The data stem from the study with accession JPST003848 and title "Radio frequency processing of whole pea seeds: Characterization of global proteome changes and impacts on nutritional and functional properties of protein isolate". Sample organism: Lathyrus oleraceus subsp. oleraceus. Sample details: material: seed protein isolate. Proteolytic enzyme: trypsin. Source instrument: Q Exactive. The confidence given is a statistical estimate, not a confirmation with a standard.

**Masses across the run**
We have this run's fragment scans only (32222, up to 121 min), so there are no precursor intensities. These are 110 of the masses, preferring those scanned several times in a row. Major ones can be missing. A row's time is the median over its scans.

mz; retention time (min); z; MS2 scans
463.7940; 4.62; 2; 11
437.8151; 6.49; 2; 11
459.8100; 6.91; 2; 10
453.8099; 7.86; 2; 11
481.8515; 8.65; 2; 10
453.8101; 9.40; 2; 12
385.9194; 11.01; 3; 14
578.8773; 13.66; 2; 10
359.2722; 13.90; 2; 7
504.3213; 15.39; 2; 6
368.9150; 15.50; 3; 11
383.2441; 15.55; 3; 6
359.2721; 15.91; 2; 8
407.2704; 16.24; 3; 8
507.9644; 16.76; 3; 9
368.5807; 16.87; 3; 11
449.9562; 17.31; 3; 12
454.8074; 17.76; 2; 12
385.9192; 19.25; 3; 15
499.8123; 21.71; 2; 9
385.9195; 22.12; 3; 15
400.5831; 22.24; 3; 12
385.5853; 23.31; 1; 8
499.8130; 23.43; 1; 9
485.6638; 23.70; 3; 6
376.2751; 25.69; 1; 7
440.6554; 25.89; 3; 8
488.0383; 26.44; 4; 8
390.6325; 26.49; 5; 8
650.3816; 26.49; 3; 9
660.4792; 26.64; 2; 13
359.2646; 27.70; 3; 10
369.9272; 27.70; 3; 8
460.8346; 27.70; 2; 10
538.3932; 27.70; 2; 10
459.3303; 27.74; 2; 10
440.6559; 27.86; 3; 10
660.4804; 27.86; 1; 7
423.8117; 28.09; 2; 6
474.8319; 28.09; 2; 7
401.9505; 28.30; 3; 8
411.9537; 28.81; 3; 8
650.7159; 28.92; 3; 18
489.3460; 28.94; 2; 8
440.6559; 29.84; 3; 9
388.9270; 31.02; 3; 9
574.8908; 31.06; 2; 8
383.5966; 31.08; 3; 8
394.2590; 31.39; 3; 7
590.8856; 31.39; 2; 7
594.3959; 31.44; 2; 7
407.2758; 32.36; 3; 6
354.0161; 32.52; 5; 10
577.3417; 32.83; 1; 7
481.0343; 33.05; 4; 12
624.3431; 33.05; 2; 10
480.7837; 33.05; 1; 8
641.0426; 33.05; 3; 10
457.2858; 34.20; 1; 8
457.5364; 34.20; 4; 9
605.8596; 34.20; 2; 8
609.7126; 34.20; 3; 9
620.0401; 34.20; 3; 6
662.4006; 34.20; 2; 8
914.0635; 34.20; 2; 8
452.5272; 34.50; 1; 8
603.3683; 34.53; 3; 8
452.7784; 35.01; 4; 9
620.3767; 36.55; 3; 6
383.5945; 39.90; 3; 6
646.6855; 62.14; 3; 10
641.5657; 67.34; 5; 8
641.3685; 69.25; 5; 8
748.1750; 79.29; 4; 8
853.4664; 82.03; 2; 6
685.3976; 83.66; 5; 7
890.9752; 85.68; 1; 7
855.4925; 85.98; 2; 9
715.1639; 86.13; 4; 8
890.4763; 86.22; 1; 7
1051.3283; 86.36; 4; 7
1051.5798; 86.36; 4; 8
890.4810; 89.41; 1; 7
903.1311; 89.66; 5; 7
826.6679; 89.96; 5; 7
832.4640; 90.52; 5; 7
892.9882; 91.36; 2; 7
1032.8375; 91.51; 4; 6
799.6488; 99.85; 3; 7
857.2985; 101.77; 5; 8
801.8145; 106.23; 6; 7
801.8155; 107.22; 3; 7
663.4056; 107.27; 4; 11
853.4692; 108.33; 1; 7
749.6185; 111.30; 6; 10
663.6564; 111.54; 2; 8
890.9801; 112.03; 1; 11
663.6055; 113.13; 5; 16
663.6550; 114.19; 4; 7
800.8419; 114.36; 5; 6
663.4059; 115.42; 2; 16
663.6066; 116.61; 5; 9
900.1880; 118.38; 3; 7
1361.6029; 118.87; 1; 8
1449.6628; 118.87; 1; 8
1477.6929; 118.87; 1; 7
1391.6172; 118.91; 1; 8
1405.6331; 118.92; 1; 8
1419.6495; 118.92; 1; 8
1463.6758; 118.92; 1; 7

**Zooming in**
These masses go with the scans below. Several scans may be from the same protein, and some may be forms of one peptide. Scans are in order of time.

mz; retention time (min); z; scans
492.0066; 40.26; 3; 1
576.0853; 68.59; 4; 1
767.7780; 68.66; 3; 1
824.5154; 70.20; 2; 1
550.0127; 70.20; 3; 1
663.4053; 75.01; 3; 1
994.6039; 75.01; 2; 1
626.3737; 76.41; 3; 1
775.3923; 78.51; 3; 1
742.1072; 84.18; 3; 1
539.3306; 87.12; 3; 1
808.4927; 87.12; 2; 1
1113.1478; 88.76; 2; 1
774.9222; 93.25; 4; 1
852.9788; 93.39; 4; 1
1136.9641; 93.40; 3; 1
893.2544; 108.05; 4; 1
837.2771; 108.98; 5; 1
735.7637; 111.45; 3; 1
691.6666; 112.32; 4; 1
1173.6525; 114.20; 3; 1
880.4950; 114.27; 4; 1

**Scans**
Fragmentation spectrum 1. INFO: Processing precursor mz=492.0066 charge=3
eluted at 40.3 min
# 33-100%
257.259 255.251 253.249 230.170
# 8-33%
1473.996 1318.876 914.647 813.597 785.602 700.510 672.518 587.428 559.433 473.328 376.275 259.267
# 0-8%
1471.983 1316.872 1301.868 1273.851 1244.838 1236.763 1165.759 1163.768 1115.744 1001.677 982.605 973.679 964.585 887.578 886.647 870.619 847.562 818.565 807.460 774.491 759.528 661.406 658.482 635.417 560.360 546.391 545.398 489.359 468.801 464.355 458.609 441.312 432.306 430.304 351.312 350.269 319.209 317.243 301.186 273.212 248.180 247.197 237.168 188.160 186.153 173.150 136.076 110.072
Labelled peaks:
376.275	y1
473.328	y2
237.168	y2^2
560.360	y3
661.406	y4
774.491	y5
887.578	y6
587.428	b1
700.510	b2
813.597	b3
914.647	b4
1001.677	b5
559.433	a1
672.518	a2
785.602	a3
886.647	a4
973.679	a5
1473.996	precursor
230.170	whole tag
Plausible peptides: {"[TMT6plex]-K[TMT6plex]LLTSPK[TMT6plex]": "secure"}

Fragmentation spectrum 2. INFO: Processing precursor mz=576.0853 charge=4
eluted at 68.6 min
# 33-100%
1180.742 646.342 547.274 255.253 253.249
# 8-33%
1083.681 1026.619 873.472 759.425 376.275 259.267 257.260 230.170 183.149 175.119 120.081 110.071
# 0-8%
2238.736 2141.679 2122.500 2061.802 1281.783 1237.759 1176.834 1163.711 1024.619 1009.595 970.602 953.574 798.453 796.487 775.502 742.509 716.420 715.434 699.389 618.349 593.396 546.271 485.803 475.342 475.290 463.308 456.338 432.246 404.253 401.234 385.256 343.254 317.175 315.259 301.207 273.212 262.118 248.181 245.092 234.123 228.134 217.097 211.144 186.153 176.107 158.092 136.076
Labelled peaks:
175.119	y1
385.256	y3
742.509	y4
970.602	y6
485.803	y6^2
1083.681	y7
1180.742	y8
1281.783	y9
301.207	b1
432.246	b2
547.274	b3
646.342	b4
759.425	b5
873.472	b6
158.092	y1-17
953.574	y6-17
1163.711	y8-17
273.212	a1
404.253	a2
618.349	a4
183.149	internal PL-28
211.144	internal PL
228.134	internal LN
234.123	internal NF-28
262.118	internal NF
796.487	internal PLNNK[TMT6plex]
120.081	immonium F
230.170	whole tag
Plausible peptides: {"[TMT6plex]-AMDVLNFTPLNNK[TMT6plex]PIR": "secure"}

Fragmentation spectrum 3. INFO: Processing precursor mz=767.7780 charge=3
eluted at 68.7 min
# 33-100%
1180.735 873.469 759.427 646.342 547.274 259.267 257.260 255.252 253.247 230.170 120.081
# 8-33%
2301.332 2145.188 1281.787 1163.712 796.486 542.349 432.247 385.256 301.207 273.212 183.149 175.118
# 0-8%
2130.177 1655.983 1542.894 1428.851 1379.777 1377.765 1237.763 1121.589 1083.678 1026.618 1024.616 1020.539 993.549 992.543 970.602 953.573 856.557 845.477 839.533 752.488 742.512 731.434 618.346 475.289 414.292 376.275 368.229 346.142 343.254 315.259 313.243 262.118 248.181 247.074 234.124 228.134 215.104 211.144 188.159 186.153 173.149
The same neutral mass as scan 2, at another charge and at about the same time. Shared peaks include that scan's b6, y1, y3, y4, y6, y7, y8 and y9.
Labelled peaks:
175.118	y1
385.256	y3
742.512	y4
856.557	y5
970.602	y6
1083.678	y7
542.349	y7^2
1180.735	y8
1281.787	y9
1428.851	y10
1542.894	y11
1655.983	y12
301.207	b1
432.247	b2
547.274	b3
646.342	b4
759.427	b5
873.469	b6
1020.539	b7
1121.589	b8
368.229	y3-17
839.533	y5-17
953.573	y6-17
1163.712	y8-17
992.543	y15-17^2
273.212	a1
618.346	a4
731.434	a5
845.477	a6
183.149	internal PL-28
211.144	internal PL
215.104	internal DV
228.134	internal LN
234.124	internal NF-28
247.074	internal MD
262.118	internal NF
346.142	internal MDV
796.486	internal PLNNK[TMT6plex]
120.081	immonium F
230.170	whole tag
Plausible peptides: {"[TMT6plex]-AMDVLNFTPLNNK[TMT6plex]PIR": "secure"}

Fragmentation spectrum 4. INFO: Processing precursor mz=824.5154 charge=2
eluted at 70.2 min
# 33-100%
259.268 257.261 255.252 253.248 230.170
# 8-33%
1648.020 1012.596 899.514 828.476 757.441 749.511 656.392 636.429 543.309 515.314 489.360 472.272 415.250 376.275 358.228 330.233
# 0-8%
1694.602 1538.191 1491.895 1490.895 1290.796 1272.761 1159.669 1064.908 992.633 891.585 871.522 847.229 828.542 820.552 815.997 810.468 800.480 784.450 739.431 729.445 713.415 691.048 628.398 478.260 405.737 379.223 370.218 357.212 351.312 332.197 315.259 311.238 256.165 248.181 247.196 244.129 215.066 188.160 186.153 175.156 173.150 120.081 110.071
Labelled peaks:
376.275	y1
489.360	y2
636.429	y3
749.511	y4
820.552	y5
891.585	y6
992.633	y7
1290.796	y11
358.228	b1
415.250	b2
472.272	b3
543.309	b4
656.392	b5
757.441	b6
828.476	b7
899.514	b8
1012.596	b9
1159.669	b10
1272.761	b11
739.431	b6-18
810.468	b7-18
330.233	a1
515.314	a4
628.398	a5
729.445	a6
800.480	a7
871.522	a8
815.997	precursor-17^2
1648.020	precursor
244.129	internal TAA
256.165	internal AAL
332.197	internal ALF
357.212	internal AITA
120.081	immonium F
230.170	whole tag
Plausible peptides: {"[TMT6plex]-QGGAITAALFLK[TMT6plex]": "secure"}

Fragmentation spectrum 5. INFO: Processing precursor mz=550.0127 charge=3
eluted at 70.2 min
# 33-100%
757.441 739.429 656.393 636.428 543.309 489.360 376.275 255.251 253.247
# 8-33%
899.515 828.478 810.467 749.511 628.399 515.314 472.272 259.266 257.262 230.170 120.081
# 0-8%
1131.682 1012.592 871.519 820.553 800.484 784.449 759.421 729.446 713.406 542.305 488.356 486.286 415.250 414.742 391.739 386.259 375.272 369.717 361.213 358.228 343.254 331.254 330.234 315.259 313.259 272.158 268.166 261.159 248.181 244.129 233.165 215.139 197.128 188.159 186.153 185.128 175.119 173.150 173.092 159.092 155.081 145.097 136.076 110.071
The same neutral mass as scan 4, at another charge and at about the same time. The peaks in common include that scan's b7, b8, b9, y1, y2, y3, y4 and y5.
Labelled peaks:
376.275	y1
489.360	y2
636.428	y3
749.511	y4
820.553	y5
358.228	b1
415.250	b2
472.272	b3
543.309	b4
656.393	b5
757.441	b6
828.478	b7
899.515	b8
1012.592	b9
739.429	b6-18
810.467	b7-18
330.234	a1
515.314	a4
628.399	a5
729.446	a6
800.484	a7
871.519	a8
145.097	internal TA-28
155.081	internal TA-18
173.092	internal TA
185.128	internal AI
197.128	internal IT-18
215.139	internal IT
233.165	internal LF-28
244.129	internal TAA
261.159	internal LF
120.081	immonium F
230.170	whole tag
Plausible peptides: {"[TMT6plex]-QGGAITAALFLK[TMT6plex]": "secure"}

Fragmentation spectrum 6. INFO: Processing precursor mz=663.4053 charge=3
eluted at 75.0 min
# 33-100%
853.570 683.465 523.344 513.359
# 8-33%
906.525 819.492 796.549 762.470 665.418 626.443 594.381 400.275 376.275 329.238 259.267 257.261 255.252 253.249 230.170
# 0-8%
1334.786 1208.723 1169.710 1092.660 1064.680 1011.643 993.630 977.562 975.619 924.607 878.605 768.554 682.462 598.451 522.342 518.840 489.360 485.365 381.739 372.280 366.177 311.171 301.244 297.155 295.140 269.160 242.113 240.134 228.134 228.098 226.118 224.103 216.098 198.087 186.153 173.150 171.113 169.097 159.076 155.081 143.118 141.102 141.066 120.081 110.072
Labelled peaks:
376.275	y1
523.344	y2
594.381	y3
665.418	y4
762.470	y5
381.739	y5^2
819.492	y6
906.525	y7
977.562	y8
329.238	b1
400.275	b2
513.359	b3
626.443	b4
683.465	b5
796.549	b6
853.570	b7
924.607	b8
1011.643	b9
1169.710	b11
993.630	b9-18
1208.723	b12-18
301.244	a1
372.280	a2
485.365	a3
598.451	a4
768.554	a6
141.066	internal AS-18
141.102	internal PA-28
143.118	internal LG-28
155.081	internal GP
159.076	internal AS
169.097	internal PA
171.113	internal LG
198.087	internal GAS-18
216.098	internal GAS
224.103	internal SGP-18
226.118	internal GPA
228.134	internal GLG
240.134	internal PAA
242.113	internal SGP
297.155	internal GPAA
120.081	immonium F
230.170	whole tag
Plausible peptides: {"[TMT6plex]-VALLGLGASASGPAAFK[TMT6plex]": "secure"}

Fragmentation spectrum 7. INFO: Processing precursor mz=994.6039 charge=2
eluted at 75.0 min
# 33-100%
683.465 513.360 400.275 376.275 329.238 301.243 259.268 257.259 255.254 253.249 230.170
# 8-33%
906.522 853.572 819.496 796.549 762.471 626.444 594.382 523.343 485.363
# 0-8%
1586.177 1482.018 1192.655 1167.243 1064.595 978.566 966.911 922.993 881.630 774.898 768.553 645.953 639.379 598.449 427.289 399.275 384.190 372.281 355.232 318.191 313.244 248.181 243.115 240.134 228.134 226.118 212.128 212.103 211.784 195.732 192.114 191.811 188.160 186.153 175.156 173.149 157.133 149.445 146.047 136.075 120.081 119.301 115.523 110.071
Same neutral mass as scan 6, at another charge and at about the same time. Recurring here: that scan's b6, b7, y1, y2, y3, y5, y6 and y7.
Labelled peaks:
376.275	y1
523.343	y2
594.382	y3
762.471	y5
819.496	y6
906.522	y7
1064.595	y9
1192.655	y11
329.238	b1
400.275	b2
513.360	b3
626.444	b4
683.465	b5
796.549	b6
853.572	b7
301.243	a1
372.281	a2
485.363	a3
598.449	a4
768.553	a6
226.118	internal GPA
228.134	internal GLG
240.134	internal PAA
355.232	internal ALLG
120.081	immonium F
230.170	whole tag
Plausible peptides: {"[TMT6plex]-VALLGLGASASGPAAFK[TMT6plex]": "secure"}

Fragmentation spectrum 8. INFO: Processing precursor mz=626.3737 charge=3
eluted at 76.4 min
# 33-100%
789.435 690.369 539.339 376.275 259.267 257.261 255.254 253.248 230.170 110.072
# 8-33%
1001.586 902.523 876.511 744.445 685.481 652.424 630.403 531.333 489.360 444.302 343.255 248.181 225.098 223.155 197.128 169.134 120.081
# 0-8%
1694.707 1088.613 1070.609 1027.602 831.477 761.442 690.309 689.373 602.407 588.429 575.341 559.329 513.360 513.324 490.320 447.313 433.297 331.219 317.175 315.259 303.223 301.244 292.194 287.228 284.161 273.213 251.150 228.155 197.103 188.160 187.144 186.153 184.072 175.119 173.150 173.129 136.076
Labelled peaks:
376.275	y1
539.339	y2
652.424	y3
876.511	y5
331.219	b1
444.302	b2
575.341	b3
690.369	b4
789.435	b5
902.523	b6
1001.586	b7
1088.613	b8
1070.609	b8-18
303.223	a1
761.442	a5
110.072	immonium H
136.076	immonium Y
230.170	whole tag
Plausible peptides: {"[TMT6plex]-TLMDVLVSHIYK[TMT6plex]": "secure"}

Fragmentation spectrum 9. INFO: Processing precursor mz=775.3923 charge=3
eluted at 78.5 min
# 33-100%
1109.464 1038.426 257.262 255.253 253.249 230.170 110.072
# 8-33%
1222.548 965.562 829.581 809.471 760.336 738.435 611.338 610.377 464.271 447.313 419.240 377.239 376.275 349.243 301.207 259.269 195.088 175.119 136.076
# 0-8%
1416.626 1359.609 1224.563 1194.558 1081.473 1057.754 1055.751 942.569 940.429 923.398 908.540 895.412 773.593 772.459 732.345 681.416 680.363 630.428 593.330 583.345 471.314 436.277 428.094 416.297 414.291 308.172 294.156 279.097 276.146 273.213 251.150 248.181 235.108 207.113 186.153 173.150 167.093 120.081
Labelled peaks:
376.275	y1
447.313	y2
610.377	y3
681.416	y4
738.435	y5
809.471	y6
908.540	y7
965.562	y8
377.239	b1
464.271	b2
611.338	b3
760.336	b4
923.398	b5
1038.426	b6
1109.464	b7
1222.548	b8
1359.609	b9
1416.626	b10
593.330	b3-18
349.243	a1
436.277	a2
583.345	a3
732.345	a4
1081.473	a7
1194.558	a8
167.093	internal HG-28
195.088	internal HG
207.113	internal SF-28
235.108	internal SF
251.150	internal LH
279.097	internal YD
294.156	internal HGV
308.172	internal LHG
428.094	internal C[+45.9877]YD
110.072	immonium H
120.081	immonium F
136.076	immonium Y
230.170	whole tag
Plausible peptides: {"[+229.1629]-FSFC[+45.9877]YDALHGVAGAYAK[+229.1629]": "probable"}

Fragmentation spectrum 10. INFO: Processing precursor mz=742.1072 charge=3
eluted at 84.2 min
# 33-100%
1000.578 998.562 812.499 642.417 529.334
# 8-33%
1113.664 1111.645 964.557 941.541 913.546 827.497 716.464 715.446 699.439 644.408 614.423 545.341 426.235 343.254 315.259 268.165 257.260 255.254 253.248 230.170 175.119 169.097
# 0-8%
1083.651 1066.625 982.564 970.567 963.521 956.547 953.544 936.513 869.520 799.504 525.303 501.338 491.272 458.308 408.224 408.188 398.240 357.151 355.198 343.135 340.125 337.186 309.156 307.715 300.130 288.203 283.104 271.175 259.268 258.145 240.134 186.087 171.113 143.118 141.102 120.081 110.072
Labelled peaks:
175.119	y1
288.203	y2
458.308	y4
545.341	y5
644.408	y6
715.446	y7
812.499	y8
913.546	y9
1000.578	y10
1113.664	y11
343.254	b1
529.334	b2
642.417	b3
699.439	b4
827.497	b5
941.541	b6
998.562	b7
1111.645	b8
271.175	y2-17
398.240	y8-17^2
982.564	y10-18
315.259	a1
501.338	a2
614.423	a3
799.504	a5
970.567	a7
1083.651	a8
141.102	internal PA-28
143.118	internal IG-28
169.097	internal PA
171.113	internal IG
186.087	internal GQ
240.134	internal AVS-18
258.145	internal AVS
268.165	internal PAV
300.130	internal GQN
355.198	internal PAVS
357.151	internal GQNG
426.235	internal PAVSA
525.303	internal PAVSAV
230.170	whole tag
Plausible peptides: {"[TMT6plex]-IWIGQNGLLSTPAVSAVIR": "secure"}

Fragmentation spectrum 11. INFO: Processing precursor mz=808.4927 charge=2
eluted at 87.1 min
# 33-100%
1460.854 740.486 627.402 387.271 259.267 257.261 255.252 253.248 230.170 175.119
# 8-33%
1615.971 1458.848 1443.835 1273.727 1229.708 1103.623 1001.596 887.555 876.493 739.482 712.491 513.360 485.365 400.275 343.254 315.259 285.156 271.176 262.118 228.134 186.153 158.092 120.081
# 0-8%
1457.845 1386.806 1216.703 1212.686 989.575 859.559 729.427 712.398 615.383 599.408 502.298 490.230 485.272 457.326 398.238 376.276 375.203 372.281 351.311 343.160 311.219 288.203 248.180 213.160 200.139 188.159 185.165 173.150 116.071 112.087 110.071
Labelled peaks:
175.119	y1
288.203	y2
387.271	y3
502.298	y4
615.383	y5
729.427	y6
876.493	y7
989.575	y8
1103.623	y9
1216.703	y10
1273.727	y11
343.254	b1
400.275	b2
513.360	b3
627.402	b4
740.486	b5
887.555	b6
1001.596	b7
1229.708	b9
158.092	y1-17
271.176	y2-17
485.272	y4-17
712.398	y6-17
1212.686	b9-17
315.259	a1
372.281	a2
485.365	a3
599.408	a4
712.491	a5
859.559	a6
1615.971	precursor
185.165	internal VI-28
200.139	internal LN-28
213.160	internal VI
228.134	internal LN
262.118	internal FN
285.156	internal GLN
343.160	internal NID
375.203	internal NLF
398.238	internal GLNL
490.230	internal FNID
112.087	immonium R-17
120.081	immonium F
230.170	whole tag
Plausible peptides: {"[TMT6plex]-LGLNLFNIDVIR": "secure"}

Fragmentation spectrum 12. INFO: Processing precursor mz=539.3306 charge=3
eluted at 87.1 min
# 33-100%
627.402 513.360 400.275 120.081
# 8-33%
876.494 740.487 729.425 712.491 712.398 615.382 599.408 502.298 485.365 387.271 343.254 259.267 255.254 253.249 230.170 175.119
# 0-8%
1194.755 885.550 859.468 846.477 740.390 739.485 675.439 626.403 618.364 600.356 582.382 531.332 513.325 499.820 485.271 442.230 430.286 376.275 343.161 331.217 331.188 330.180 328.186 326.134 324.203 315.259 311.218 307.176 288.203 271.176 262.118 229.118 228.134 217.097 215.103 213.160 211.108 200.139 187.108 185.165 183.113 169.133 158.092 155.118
The same neutral mass as scan 11, at another charge and at about the same time. The peaks in common include that scan's b5, y1, y2, y3, y4, y5, y6 and y7.
Labelled peaks:
175.119	y1
288.203	y2
387.271	y3
502.298	y4
615.382	y5
729.425	y6
876.494	y7
343.254	b1
400.275	b2
513.360	b3
627.402	b4
740.487	b5
158.092	y1-17
271.176	y2-17
485.271	y4-17
712.398	y6-17
859.468	y7-17
315.259	a1
485.365	a3
599.408	a4
712.491	a5
185.165	internal VI-28
187.108	internal DV-28
200.139	internal LN-28
213.160	internal VI
215.103	internal DV
228.134	internal LN
229.118	internal ID
262.118	internal FN
328.186	internal IDV
343.161	internal NID
442.230	internal NIDV
120.081	immonium F
230.170	whole tag
Plausible peptides: {"[TMT6plex]-LGLNLFNIDVIR": "secure"}

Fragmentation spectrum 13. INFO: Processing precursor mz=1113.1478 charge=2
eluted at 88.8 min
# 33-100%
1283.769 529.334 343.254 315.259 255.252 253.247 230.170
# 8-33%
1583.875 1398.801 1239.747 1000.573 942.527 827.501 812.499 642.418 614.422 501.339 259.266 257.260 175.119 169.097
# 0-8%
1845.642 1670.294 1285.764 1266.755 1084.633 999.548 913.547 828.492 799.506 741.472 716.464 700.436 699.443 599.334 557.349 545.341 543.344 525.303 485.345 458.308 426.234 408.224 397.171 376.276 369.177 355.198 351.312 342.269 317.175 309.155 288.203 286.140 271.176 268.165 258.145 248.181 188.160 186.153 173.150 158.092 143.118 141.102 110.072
Compared with scan 10, the neutral mass is about 0.98 Da heavier. Recurring here: scan 10's b5, y1, y2, y4, y5, y8, y9 and y10. Moved by the same mass: that scan's b6 to 942.527, b7 to 999.548.
Labelled peaks:
175.119	y1
288.203	y2
458.308	y4
545.341	y5
812.499	y8
913.547	y9
1000.573	y10
1283.769	y13
1398.801	y14
1583.875	y16
343.254	b1
529.334	b2
642.418	b3
699.443	b4
827.501	b5
942.527	b6
999.548	b7
158.092	y1-17
271.176	y2-17
315.259	a1
501.339	a2
614.422	a3
799.506	a5
141.102	internal PA-28
169.097	internal PA
258.145	internal AVS
268.165	internal PAV
286.140	internal N[Deamidated]GL
355.198	internal PAVS
426.234	internal PAVSA
525.303	internal PAVSAV
230.170	whole tag
Plausible peptides: {"[TMT6plex]-IWIGQN[Deamidated]GLLSTPAVSAVIR": "secure"}

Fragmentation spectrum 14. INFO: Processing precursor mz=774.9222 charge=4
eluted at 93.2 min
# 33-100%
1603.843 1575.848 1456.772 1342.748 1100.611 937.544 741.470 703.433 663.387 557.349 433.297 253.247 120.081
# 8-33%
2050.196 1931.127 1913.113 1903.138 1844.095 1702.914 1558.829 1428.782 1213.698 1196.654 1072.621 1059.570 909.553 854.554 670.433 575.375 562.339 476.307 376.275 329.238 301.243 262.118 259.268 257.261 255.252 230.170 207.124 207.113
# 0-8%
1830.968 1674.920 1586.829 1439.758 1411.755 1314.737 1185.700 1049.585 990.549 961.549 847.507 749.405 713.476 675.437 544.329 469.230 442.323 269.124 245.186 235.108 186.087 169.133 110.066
Labelled peaks:
376.275	y1
433.297	y2
562.339	y3
663.387	y4
847.507	y6
961.549	y7
329.238	b1
476.307	b2
575.375	b3
703.433	b4
937.544	b6
1100.611	b7
1213.698	b8
1456.772	b10
1603.843	b11
1702.914	b12
1830.968	b13
544.329	y3-18
1439.758	b10-17
1586.829	b11-17
301.243	a1
675.437	a4
909.553	a6
1185.700	a8
1428.782	a10
1575.848	a11
1674.920	a12
186.087	internal NA
207.113	internal SF-28
235.108	internal SF
262.118	internal NF
120.081	immonium F
230.170	whole tag
Plausible peptides: {"[TMT6plex]-VFVQPHYLENFVQASFNALTEGK[TMT6plex]": "secure"}

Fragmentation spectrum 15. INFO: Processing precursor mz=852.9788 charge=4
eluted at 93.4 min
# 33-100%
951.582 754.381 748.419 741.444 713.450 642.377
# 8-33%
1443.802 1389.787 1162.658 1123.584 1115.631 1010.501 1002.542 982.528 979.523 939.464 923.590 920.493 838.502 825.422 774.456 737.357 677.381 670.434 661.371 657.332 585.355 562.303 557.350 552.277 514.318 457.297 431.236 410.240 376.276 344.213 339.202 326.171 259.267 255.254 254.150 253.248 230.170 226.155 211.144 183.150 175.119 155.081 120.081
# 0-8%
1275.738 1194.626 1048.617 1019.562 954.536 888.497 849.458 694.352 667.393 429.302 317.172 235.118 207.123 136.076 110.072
Labelled peaks:
175.119	y1
431.236	y3
657.332	y5
754.381	y6
825.422	y7
939.464	y8
1010.501	y9
1123.584	y10
1194.626	y11
344.213	b1
457.297	b2
585.355	b3
642.377	b4
741.444	b5
838.502	b6
951.582	b7
737.357	y6-17
429.302	a2
713.450	a5
923.590	a7
155.081	internal PG
183.150	internal PL-28
211.144	internal PL
254.150	internal GVP
339.202	internal PIQ
410.240	internal PIQA
230.170	whole tag
Plausible peptides: {"[TMT6plex]-NLQGVPLPGVTGGTPIQALATALANAPPEQQR": "secure"}
Probable co-eluting peptide: [TMT6plex]-NGIYAPHWNINANSLLYVIR (3+, m/z 853.14): b3 514.318, b4 677.381, b5 748.419, b7 982.528, y9 1048.617, y10 1162.658, y11 1275.738, y12 1389.787

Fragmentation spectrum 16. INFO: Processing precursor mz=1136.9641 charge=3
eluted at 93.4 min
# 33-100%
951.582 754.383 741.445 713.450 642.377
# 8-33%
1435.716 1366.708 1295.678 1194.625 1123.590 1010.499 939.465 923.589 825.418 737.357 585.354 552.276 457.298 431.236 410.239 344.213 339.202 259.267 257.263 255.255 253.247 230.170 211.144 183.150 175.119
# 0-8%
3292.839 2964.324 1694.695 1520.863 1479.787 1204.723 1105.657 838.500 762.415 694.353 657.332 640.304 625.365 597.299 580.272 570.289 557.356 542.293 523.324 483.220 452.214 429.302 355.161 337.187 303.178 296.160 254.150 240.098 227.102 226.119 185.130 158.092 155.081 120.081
Same neutral mass as scan 15, in a different charge state and at about the same time. Shared peaks include scan 15's y3, y5, y6, y7, y8, y9, y10 and y11.
Labelled peaks:
175.119	y1
303.178	y2
431.236	y3
657.332	y5
754.383	y6
825.418	y7
939.465	y8
1010.499	y9
1123.590	y10
1194.625	y11
1295.678	y12
1366.708	y13
1479.787	y14
344.213	b1
457.298	b2
585.354	b3
642.377	b4
741.445	b5
838.500	b6
951.582	b7
1105.657	b9
1204.723	b10
1520.863	b14
158.092	y1-17
640.304	y5-17
737.357	y6-17
429.302	a2
557.356	a3
713.450	a5
923.589	a7
155.081	internal PG
183.150	internal PL-28
185.130	internal AL
211.144	internal PL
227.102	internal PE
254.150	internal GVP
339.202	internal PIQ
355.161	internal PEQ
410.239	internal PIQA
452.214	internal PPEQ
483.220	internal PEQQ
523.324	internal PIQAL
580.272	internal PPEQQ
230.170	whole tag
Plausible peptides: {"[TMT6plex]-NLQGVPLPGVTGGTPIQALATALANAPPEQQR": "secure"}

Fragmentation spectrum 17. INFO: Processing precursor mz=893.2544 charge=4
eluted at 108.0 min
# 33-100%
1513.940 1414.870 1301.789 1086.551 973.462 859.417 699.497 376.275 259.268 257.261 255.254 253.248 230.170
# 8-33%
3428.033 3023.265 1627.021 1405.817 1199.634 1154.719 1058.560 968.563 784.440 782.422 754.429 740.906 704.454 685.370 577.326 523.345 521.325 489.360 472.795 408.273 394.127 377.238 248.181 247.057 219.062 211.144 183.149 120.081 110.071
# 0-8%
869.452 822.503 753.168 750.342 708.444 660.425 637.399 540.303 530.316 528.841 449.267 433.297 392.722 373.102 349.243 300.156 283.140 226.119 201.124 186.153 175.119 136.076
Labelled peaks:
376.275	y1
523.345	y2
782.422	y5
869.452	y6
408.273	b3^2
472.795	b4^2
521.325	b5^2
1154.719	b6
1301.789	b7
1414.870	b8
1513.940	b9
1627.021	b10
1199.634	y19-18^2
120.081	immonium F
136.076	immonium Y
230.170	whole tag
Plausible peptides: {"[TMT6plex]-LK[TMT6plex]DEPLFLVLAQNVQEYLESSGDFK[TMT6plex]": "secure"}

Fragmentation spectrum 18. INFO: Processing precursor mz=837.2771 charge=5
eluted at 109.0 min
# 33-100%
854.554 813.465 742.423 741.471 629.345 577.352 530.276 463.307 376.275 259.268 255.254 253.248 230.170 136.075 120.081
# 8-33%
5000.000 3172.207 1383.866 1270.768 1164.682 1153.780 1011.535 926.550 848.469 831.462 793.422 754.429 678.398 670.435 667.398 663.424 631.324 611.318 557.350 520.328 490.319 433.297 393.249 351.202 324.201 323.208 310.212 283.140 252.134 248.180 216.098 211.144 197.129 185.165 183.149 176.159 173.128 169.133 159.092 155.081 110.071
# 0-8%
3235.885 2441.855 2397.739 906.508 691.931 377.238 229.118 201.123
Labelled peaks: -
Plausible peptides: unassigned

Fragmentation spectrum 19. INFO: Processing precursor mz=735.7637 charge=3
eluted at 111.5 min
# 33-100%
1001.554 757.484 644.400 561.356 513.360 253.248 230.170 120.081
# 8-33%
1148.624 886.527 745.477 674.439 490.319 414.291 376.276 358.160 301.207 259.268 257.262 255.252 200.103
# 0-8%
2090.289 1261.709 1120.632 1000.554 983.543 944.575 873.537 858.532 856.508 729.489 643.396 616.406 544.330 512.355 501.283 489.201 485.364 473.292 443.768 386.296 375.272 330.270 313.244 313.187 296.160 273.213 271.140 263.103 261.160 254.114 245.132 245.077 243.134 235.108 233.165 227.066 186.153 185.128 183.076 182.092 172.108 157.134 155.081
Labelled peaks:
376.276	y1
490.319	y2
561.356	y3
674.439	y4
745.477	y5
873.537	y6
944.575	y7
301.207	b1
414.291	b2
513.360	b3
644.400	b4
757.484	b5
886.527	b6
1001.554	b7
1148.624	b8
1261.709	b9
473.292	y2-17
544.330	y3-17
856.508	y6-17
983.543	b7-18
273.213	a1
386.296	a2
485.364	a3
616.406	a4
729.489	a5
858.532	a6
1120.632	a8
157.134	internal LA-28
172.108	internal AQ-28
185.128	internal LA
200.103	internal AQ
227.066	internal ED-18
233.165	internal FL-28
235.108	internal DF-28
243.134	internal LE
245.077	internal ED
245.132	internal ML
261.160	internal FL
263.103	internal DF
271.140	internal AQA
313.187	internal LAQ
358.160	internal LED
489.201	internal MLED
120.081	immonium F
230.170	whole tag
Plausible peptides: {"[TMT6plex]-ALVMLEDFLAQALANK[TMT6plex]": "secure"}

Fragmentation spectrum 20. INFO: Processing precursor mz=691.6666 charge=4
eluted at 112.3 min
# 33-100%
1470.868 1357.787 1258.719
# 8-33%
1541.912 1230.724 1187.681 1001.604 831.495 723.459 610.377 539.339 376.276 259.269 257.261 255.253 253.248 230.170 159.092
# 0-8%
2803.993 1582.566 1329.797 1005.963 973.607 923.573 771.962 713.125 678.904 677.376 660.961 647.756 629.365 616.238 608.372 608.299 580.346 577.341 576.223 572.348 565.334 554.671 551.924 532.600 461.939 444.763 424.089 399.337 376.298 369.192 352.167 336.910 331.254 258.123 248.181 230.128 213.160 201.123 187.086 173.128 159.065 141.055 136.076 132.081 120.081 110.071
Labelled peaks:
376.276	y1
539.339	y2
610.377	y3
723.459	y4
923.573	y6
831.495	b3
444.763	b4^2
1001.604	b5
1187.681	b6
1258.719	b7
1357.787	b8
1470.868	b9
1541.912	b10
973.607	a5
1230.724	a7
1329.797	a8
173.128	internal LS-28
201.123	internal LS
213.160	internal VL
230.128	internal WA-28
258.123	internal WA
136.076	immonium Y
159.092	immonium W
230.170	whole tag
Plausible peptides: {"[TMT6plex]-EK[TMT6plex]DGIWAVLAWLSILAYK[TMT6plex]": "secure"}

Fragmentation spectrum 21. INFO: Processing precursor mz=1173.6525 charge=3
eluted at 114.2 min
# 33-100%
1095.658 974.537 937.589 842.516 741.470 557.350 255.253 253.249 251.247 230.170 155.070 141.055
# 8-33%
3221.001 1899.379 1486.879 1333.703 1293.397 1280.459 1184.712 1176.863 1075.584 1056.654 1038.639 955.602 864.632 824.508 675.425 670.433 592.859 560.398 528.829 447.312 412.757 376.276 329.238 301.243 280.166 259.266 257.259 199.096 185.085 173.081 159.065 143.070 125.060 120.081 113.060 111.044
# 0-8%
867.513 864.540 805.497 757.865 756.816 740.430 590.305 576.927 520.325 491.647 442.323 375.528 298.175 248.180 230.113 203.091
Labelled peaks:
376.276	y1
447.312	y2
560.398	y3
675.425	y4
974.537	y7
1075.584	y8
329.238	b1
442.323	b2
557.350	b3
670.433	b4
741.470	b5
842.516	b6
955.602	b7
1056.654	b8
1184.712	b10
1333.703	b11
824.508	b6-18
937.589	b7-18
1038.639	b8-18
1095.658	b9-18
301.243	a1
230.113	internal TGA
280.166	internal PSI-18
298.175	internal PSI
120.081	immonium F
230.170	whole tag
Plausible peptides: {"[+229.1629]-VIDLATLTGAC[+45.9877]IIALGPSIAGAFTPSDDLAK[+229.1629]": "probable"}

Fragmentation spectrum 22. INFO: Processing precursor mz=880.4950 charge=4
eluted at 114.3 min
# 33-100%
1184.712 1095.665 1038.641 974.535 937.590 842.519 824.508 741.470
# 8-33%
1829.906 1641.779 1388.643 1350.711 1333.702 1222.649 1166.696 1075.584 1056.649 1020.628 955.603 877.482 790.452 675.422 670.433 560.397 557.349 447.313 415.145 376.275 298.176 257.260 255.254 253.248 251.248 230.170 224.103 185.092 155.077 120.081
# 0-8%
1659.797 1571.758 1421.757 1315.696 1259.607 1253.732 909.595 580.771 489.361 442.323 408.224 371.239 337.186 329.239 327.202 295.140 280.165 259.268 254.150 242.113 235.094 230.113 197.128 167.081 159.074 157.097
The same neutral mass as scan 21, in a different charge state and at about the same time. Recurring here: that scan's b10, b11, y1, y2, y3, y4, y7 and y8.
Labelled peaks:
376.275	y1
447.313	y2
560.397	y3
675.422	y4
790.452	y5
877.482	y6
974.535	y7
1075.584	y8
1222.649	y9
1350.711	y11
1421.757	y12
329.239	b1
442.323	b2
557.349	b3
670.433	b4
741.470	b5
842.519	b6
955.603	b7
1056.649	b8
1184.712	b10
1333.702	b11
824.508	b6-18
937.590	b7-18
1038.641	b8-18
1095.665	b9-18
1166.696	b10-18
1315.696	b11-18
157.097	internal PS-28
167.081	internal PS-18
185.092	internal PS
224.103	internal GPS-18
230.113	internal TGA
242.113	internal GPS
280.165	internal PSI-18
298.176	internal PSI
415.145	internal PSDD
120.081	immonium F
230.170	whole tag
Plausible peptides: {"[+229.1629]-VIDLATLTGAC[+45.9877]IIALGPSIAGAFTPSDDLAK[+229.1629]": "probable"}
Probable co-eluting peptide: [TMT6plex]-YMQQHNEVELSALGMAIATVVTVAEILK[TMT6plex] (4+, m/z 879.99): y2 489.361, b8 1259.607, b9 1388.643, b12 1659.797, b14 1829.906

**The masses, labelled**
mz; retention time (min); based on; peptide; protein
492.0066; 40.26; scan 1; [TMT6plex]-K[TMT6plex]LLTSPK[TMT6plex]; PGM1
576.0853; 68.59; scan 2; [TMT6plex]-AMDVLNFTPLNNK[TMT6plex]PIR; Polyadenylate-binding protein (A0A9D4WMI5)
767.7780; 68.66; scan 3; [TMT6plex]-AMDVLNFTPLNNK[TMT6plex]PIR; Polyadenylate-binding protein (A0A9D4WMI5)
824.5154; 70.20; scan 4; [TMT6plex]-QGGAITAALFLK[TMT6plex]; Leucine aminopeptidase 1 (A0A9D4YLM9)
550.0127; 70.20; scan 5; [TMT6plex]-QGGAITAALFLK[TMT6plex]; Leucine aminopeptidase 1 (A0A9D4YLM9)
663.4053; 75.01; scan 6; [TMT6plex]-VALLGLGASASGPAAFK[TMT6plex]; Leucine aminopeptidase 1 (A0A9D4YLM9)
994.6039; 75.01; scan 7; [TMT6plex]-VALLGLGASASGPAAFK[TMT6plex]; Leucine aminopeptidase 1 (A0A9D4YLM9)
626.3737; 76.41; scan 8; [TMT6plex]-TLMDVLVSHIYK[TMT6plex]; Eukaryotic translation initiation factor 3 subunit C (A0A9D5AR12)
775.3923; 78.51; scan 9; [+229.1629]-FSFC[+45.9877]YDALHGVAGAYAK[+229.1629]; PGM1
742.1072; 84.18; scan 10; [TMT6plex]-IWIGQNGLLSTPAVSAVIR; PGM1
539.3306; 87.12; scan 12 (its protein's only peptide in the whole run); [TMT6plex]-LGLNLFNIDVIR; inositol-1,3,4-trisphosphate 5/6-kinase (A0A9D4XB81) (rests on one peptide)
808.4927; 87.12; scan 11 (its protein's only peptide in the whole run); [TMT6plex]-LGLNLFNIDVIR; inositol-1,3,4-trisphosphate 5/6-kinase (A0A9D4XB81) (rests on one peptide)
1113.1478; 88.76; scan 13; [TMT6plex]-IWIGQN[Deamidated]GLLSTPAVSAVIR; PGM1
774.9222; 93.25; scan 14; [TMT6plex]-VFVQPHYLENFVQASFNALTEGK[TMT6plex]; PGM1
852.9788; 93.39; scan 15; [TMT6plex]-NLQGVPLPGVTGGTPIQALATALANAPPEQQR; Polyadenylate-binding protein (A0A9D4WMI5)
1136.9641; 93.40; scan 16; [TMT6plex]-NLQGVPLPGVTGGTPIQALATALANAPPEQQR; Polyadenylate-binding protein (A0A9D4WMI5)
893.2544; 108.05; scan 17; [TMT6plex]-LK[TMT6plex]DEPLFLVLAQNVQEYLESSGDFK[TMT6plex]; Eukaryotic translation initiation factor 3 subunit C (A0A9D5AR12)
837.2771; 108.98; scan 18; unlabelled; -
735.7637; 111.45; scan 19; [TMT6plex]-ALVMLEDFLAQALANK[TMT6plex]; Eukaryotic translation initiation factor 3 subunit C (A0A9D5AR12)
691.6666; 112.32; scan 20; [TMT6plex]-EK[TMT6plex]DGIWAVLAWLSILAYK[TMT6plex]; PGM1
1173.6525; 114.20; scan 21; [+229.1629]-VIDLATLTGAC[+45.9877]IIALGPSIAGAFTPSDDLAK[+229.1629]; Leucine aminopeptidase 1 (A0A9D4YLM9)
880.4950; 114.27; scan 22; [+229.1629]-VIDLATLTGAC[+45.9877]IIALGPSIAGAFTPSDDLAK[+229.1629]; Leucine aminopeptidase 1 (A0A9D4YLM9)

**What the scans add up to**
- Scans 1, 9, 10, 13, 14 and 20: 5 peptides of Phosphoglucomutase, cytoplasmic (PGM1, Q9SM60). These scans cover residues 30-52, 87-105, 216-239 and 399-416 of its 582 residues.
- Scans 2, 3, 15 and 16: 2 peptides of Polyadenylate-binding protein (KIW84_051447, A0A9D4WMI5). These scans cover residues 80-95 and 510-541 of its 622 residues.
- Scans 4, 5, 6, 7, 21 and 22: 3 peptides of Leucine aminopeptidase 1 (KIW84_010593, A0A9D4YLM9). These scans cover residues 150-166, 447-477 and 517-528 of its 571 residues.
- Scans 8, 17 and 19: 3 peptides of Eukaryotic translation initiation factor 3 subunit C (KIW84_041346, A0A9D5AR12). These scans cover residues 119-134, 396-420 and 495-506 of its 935 residues.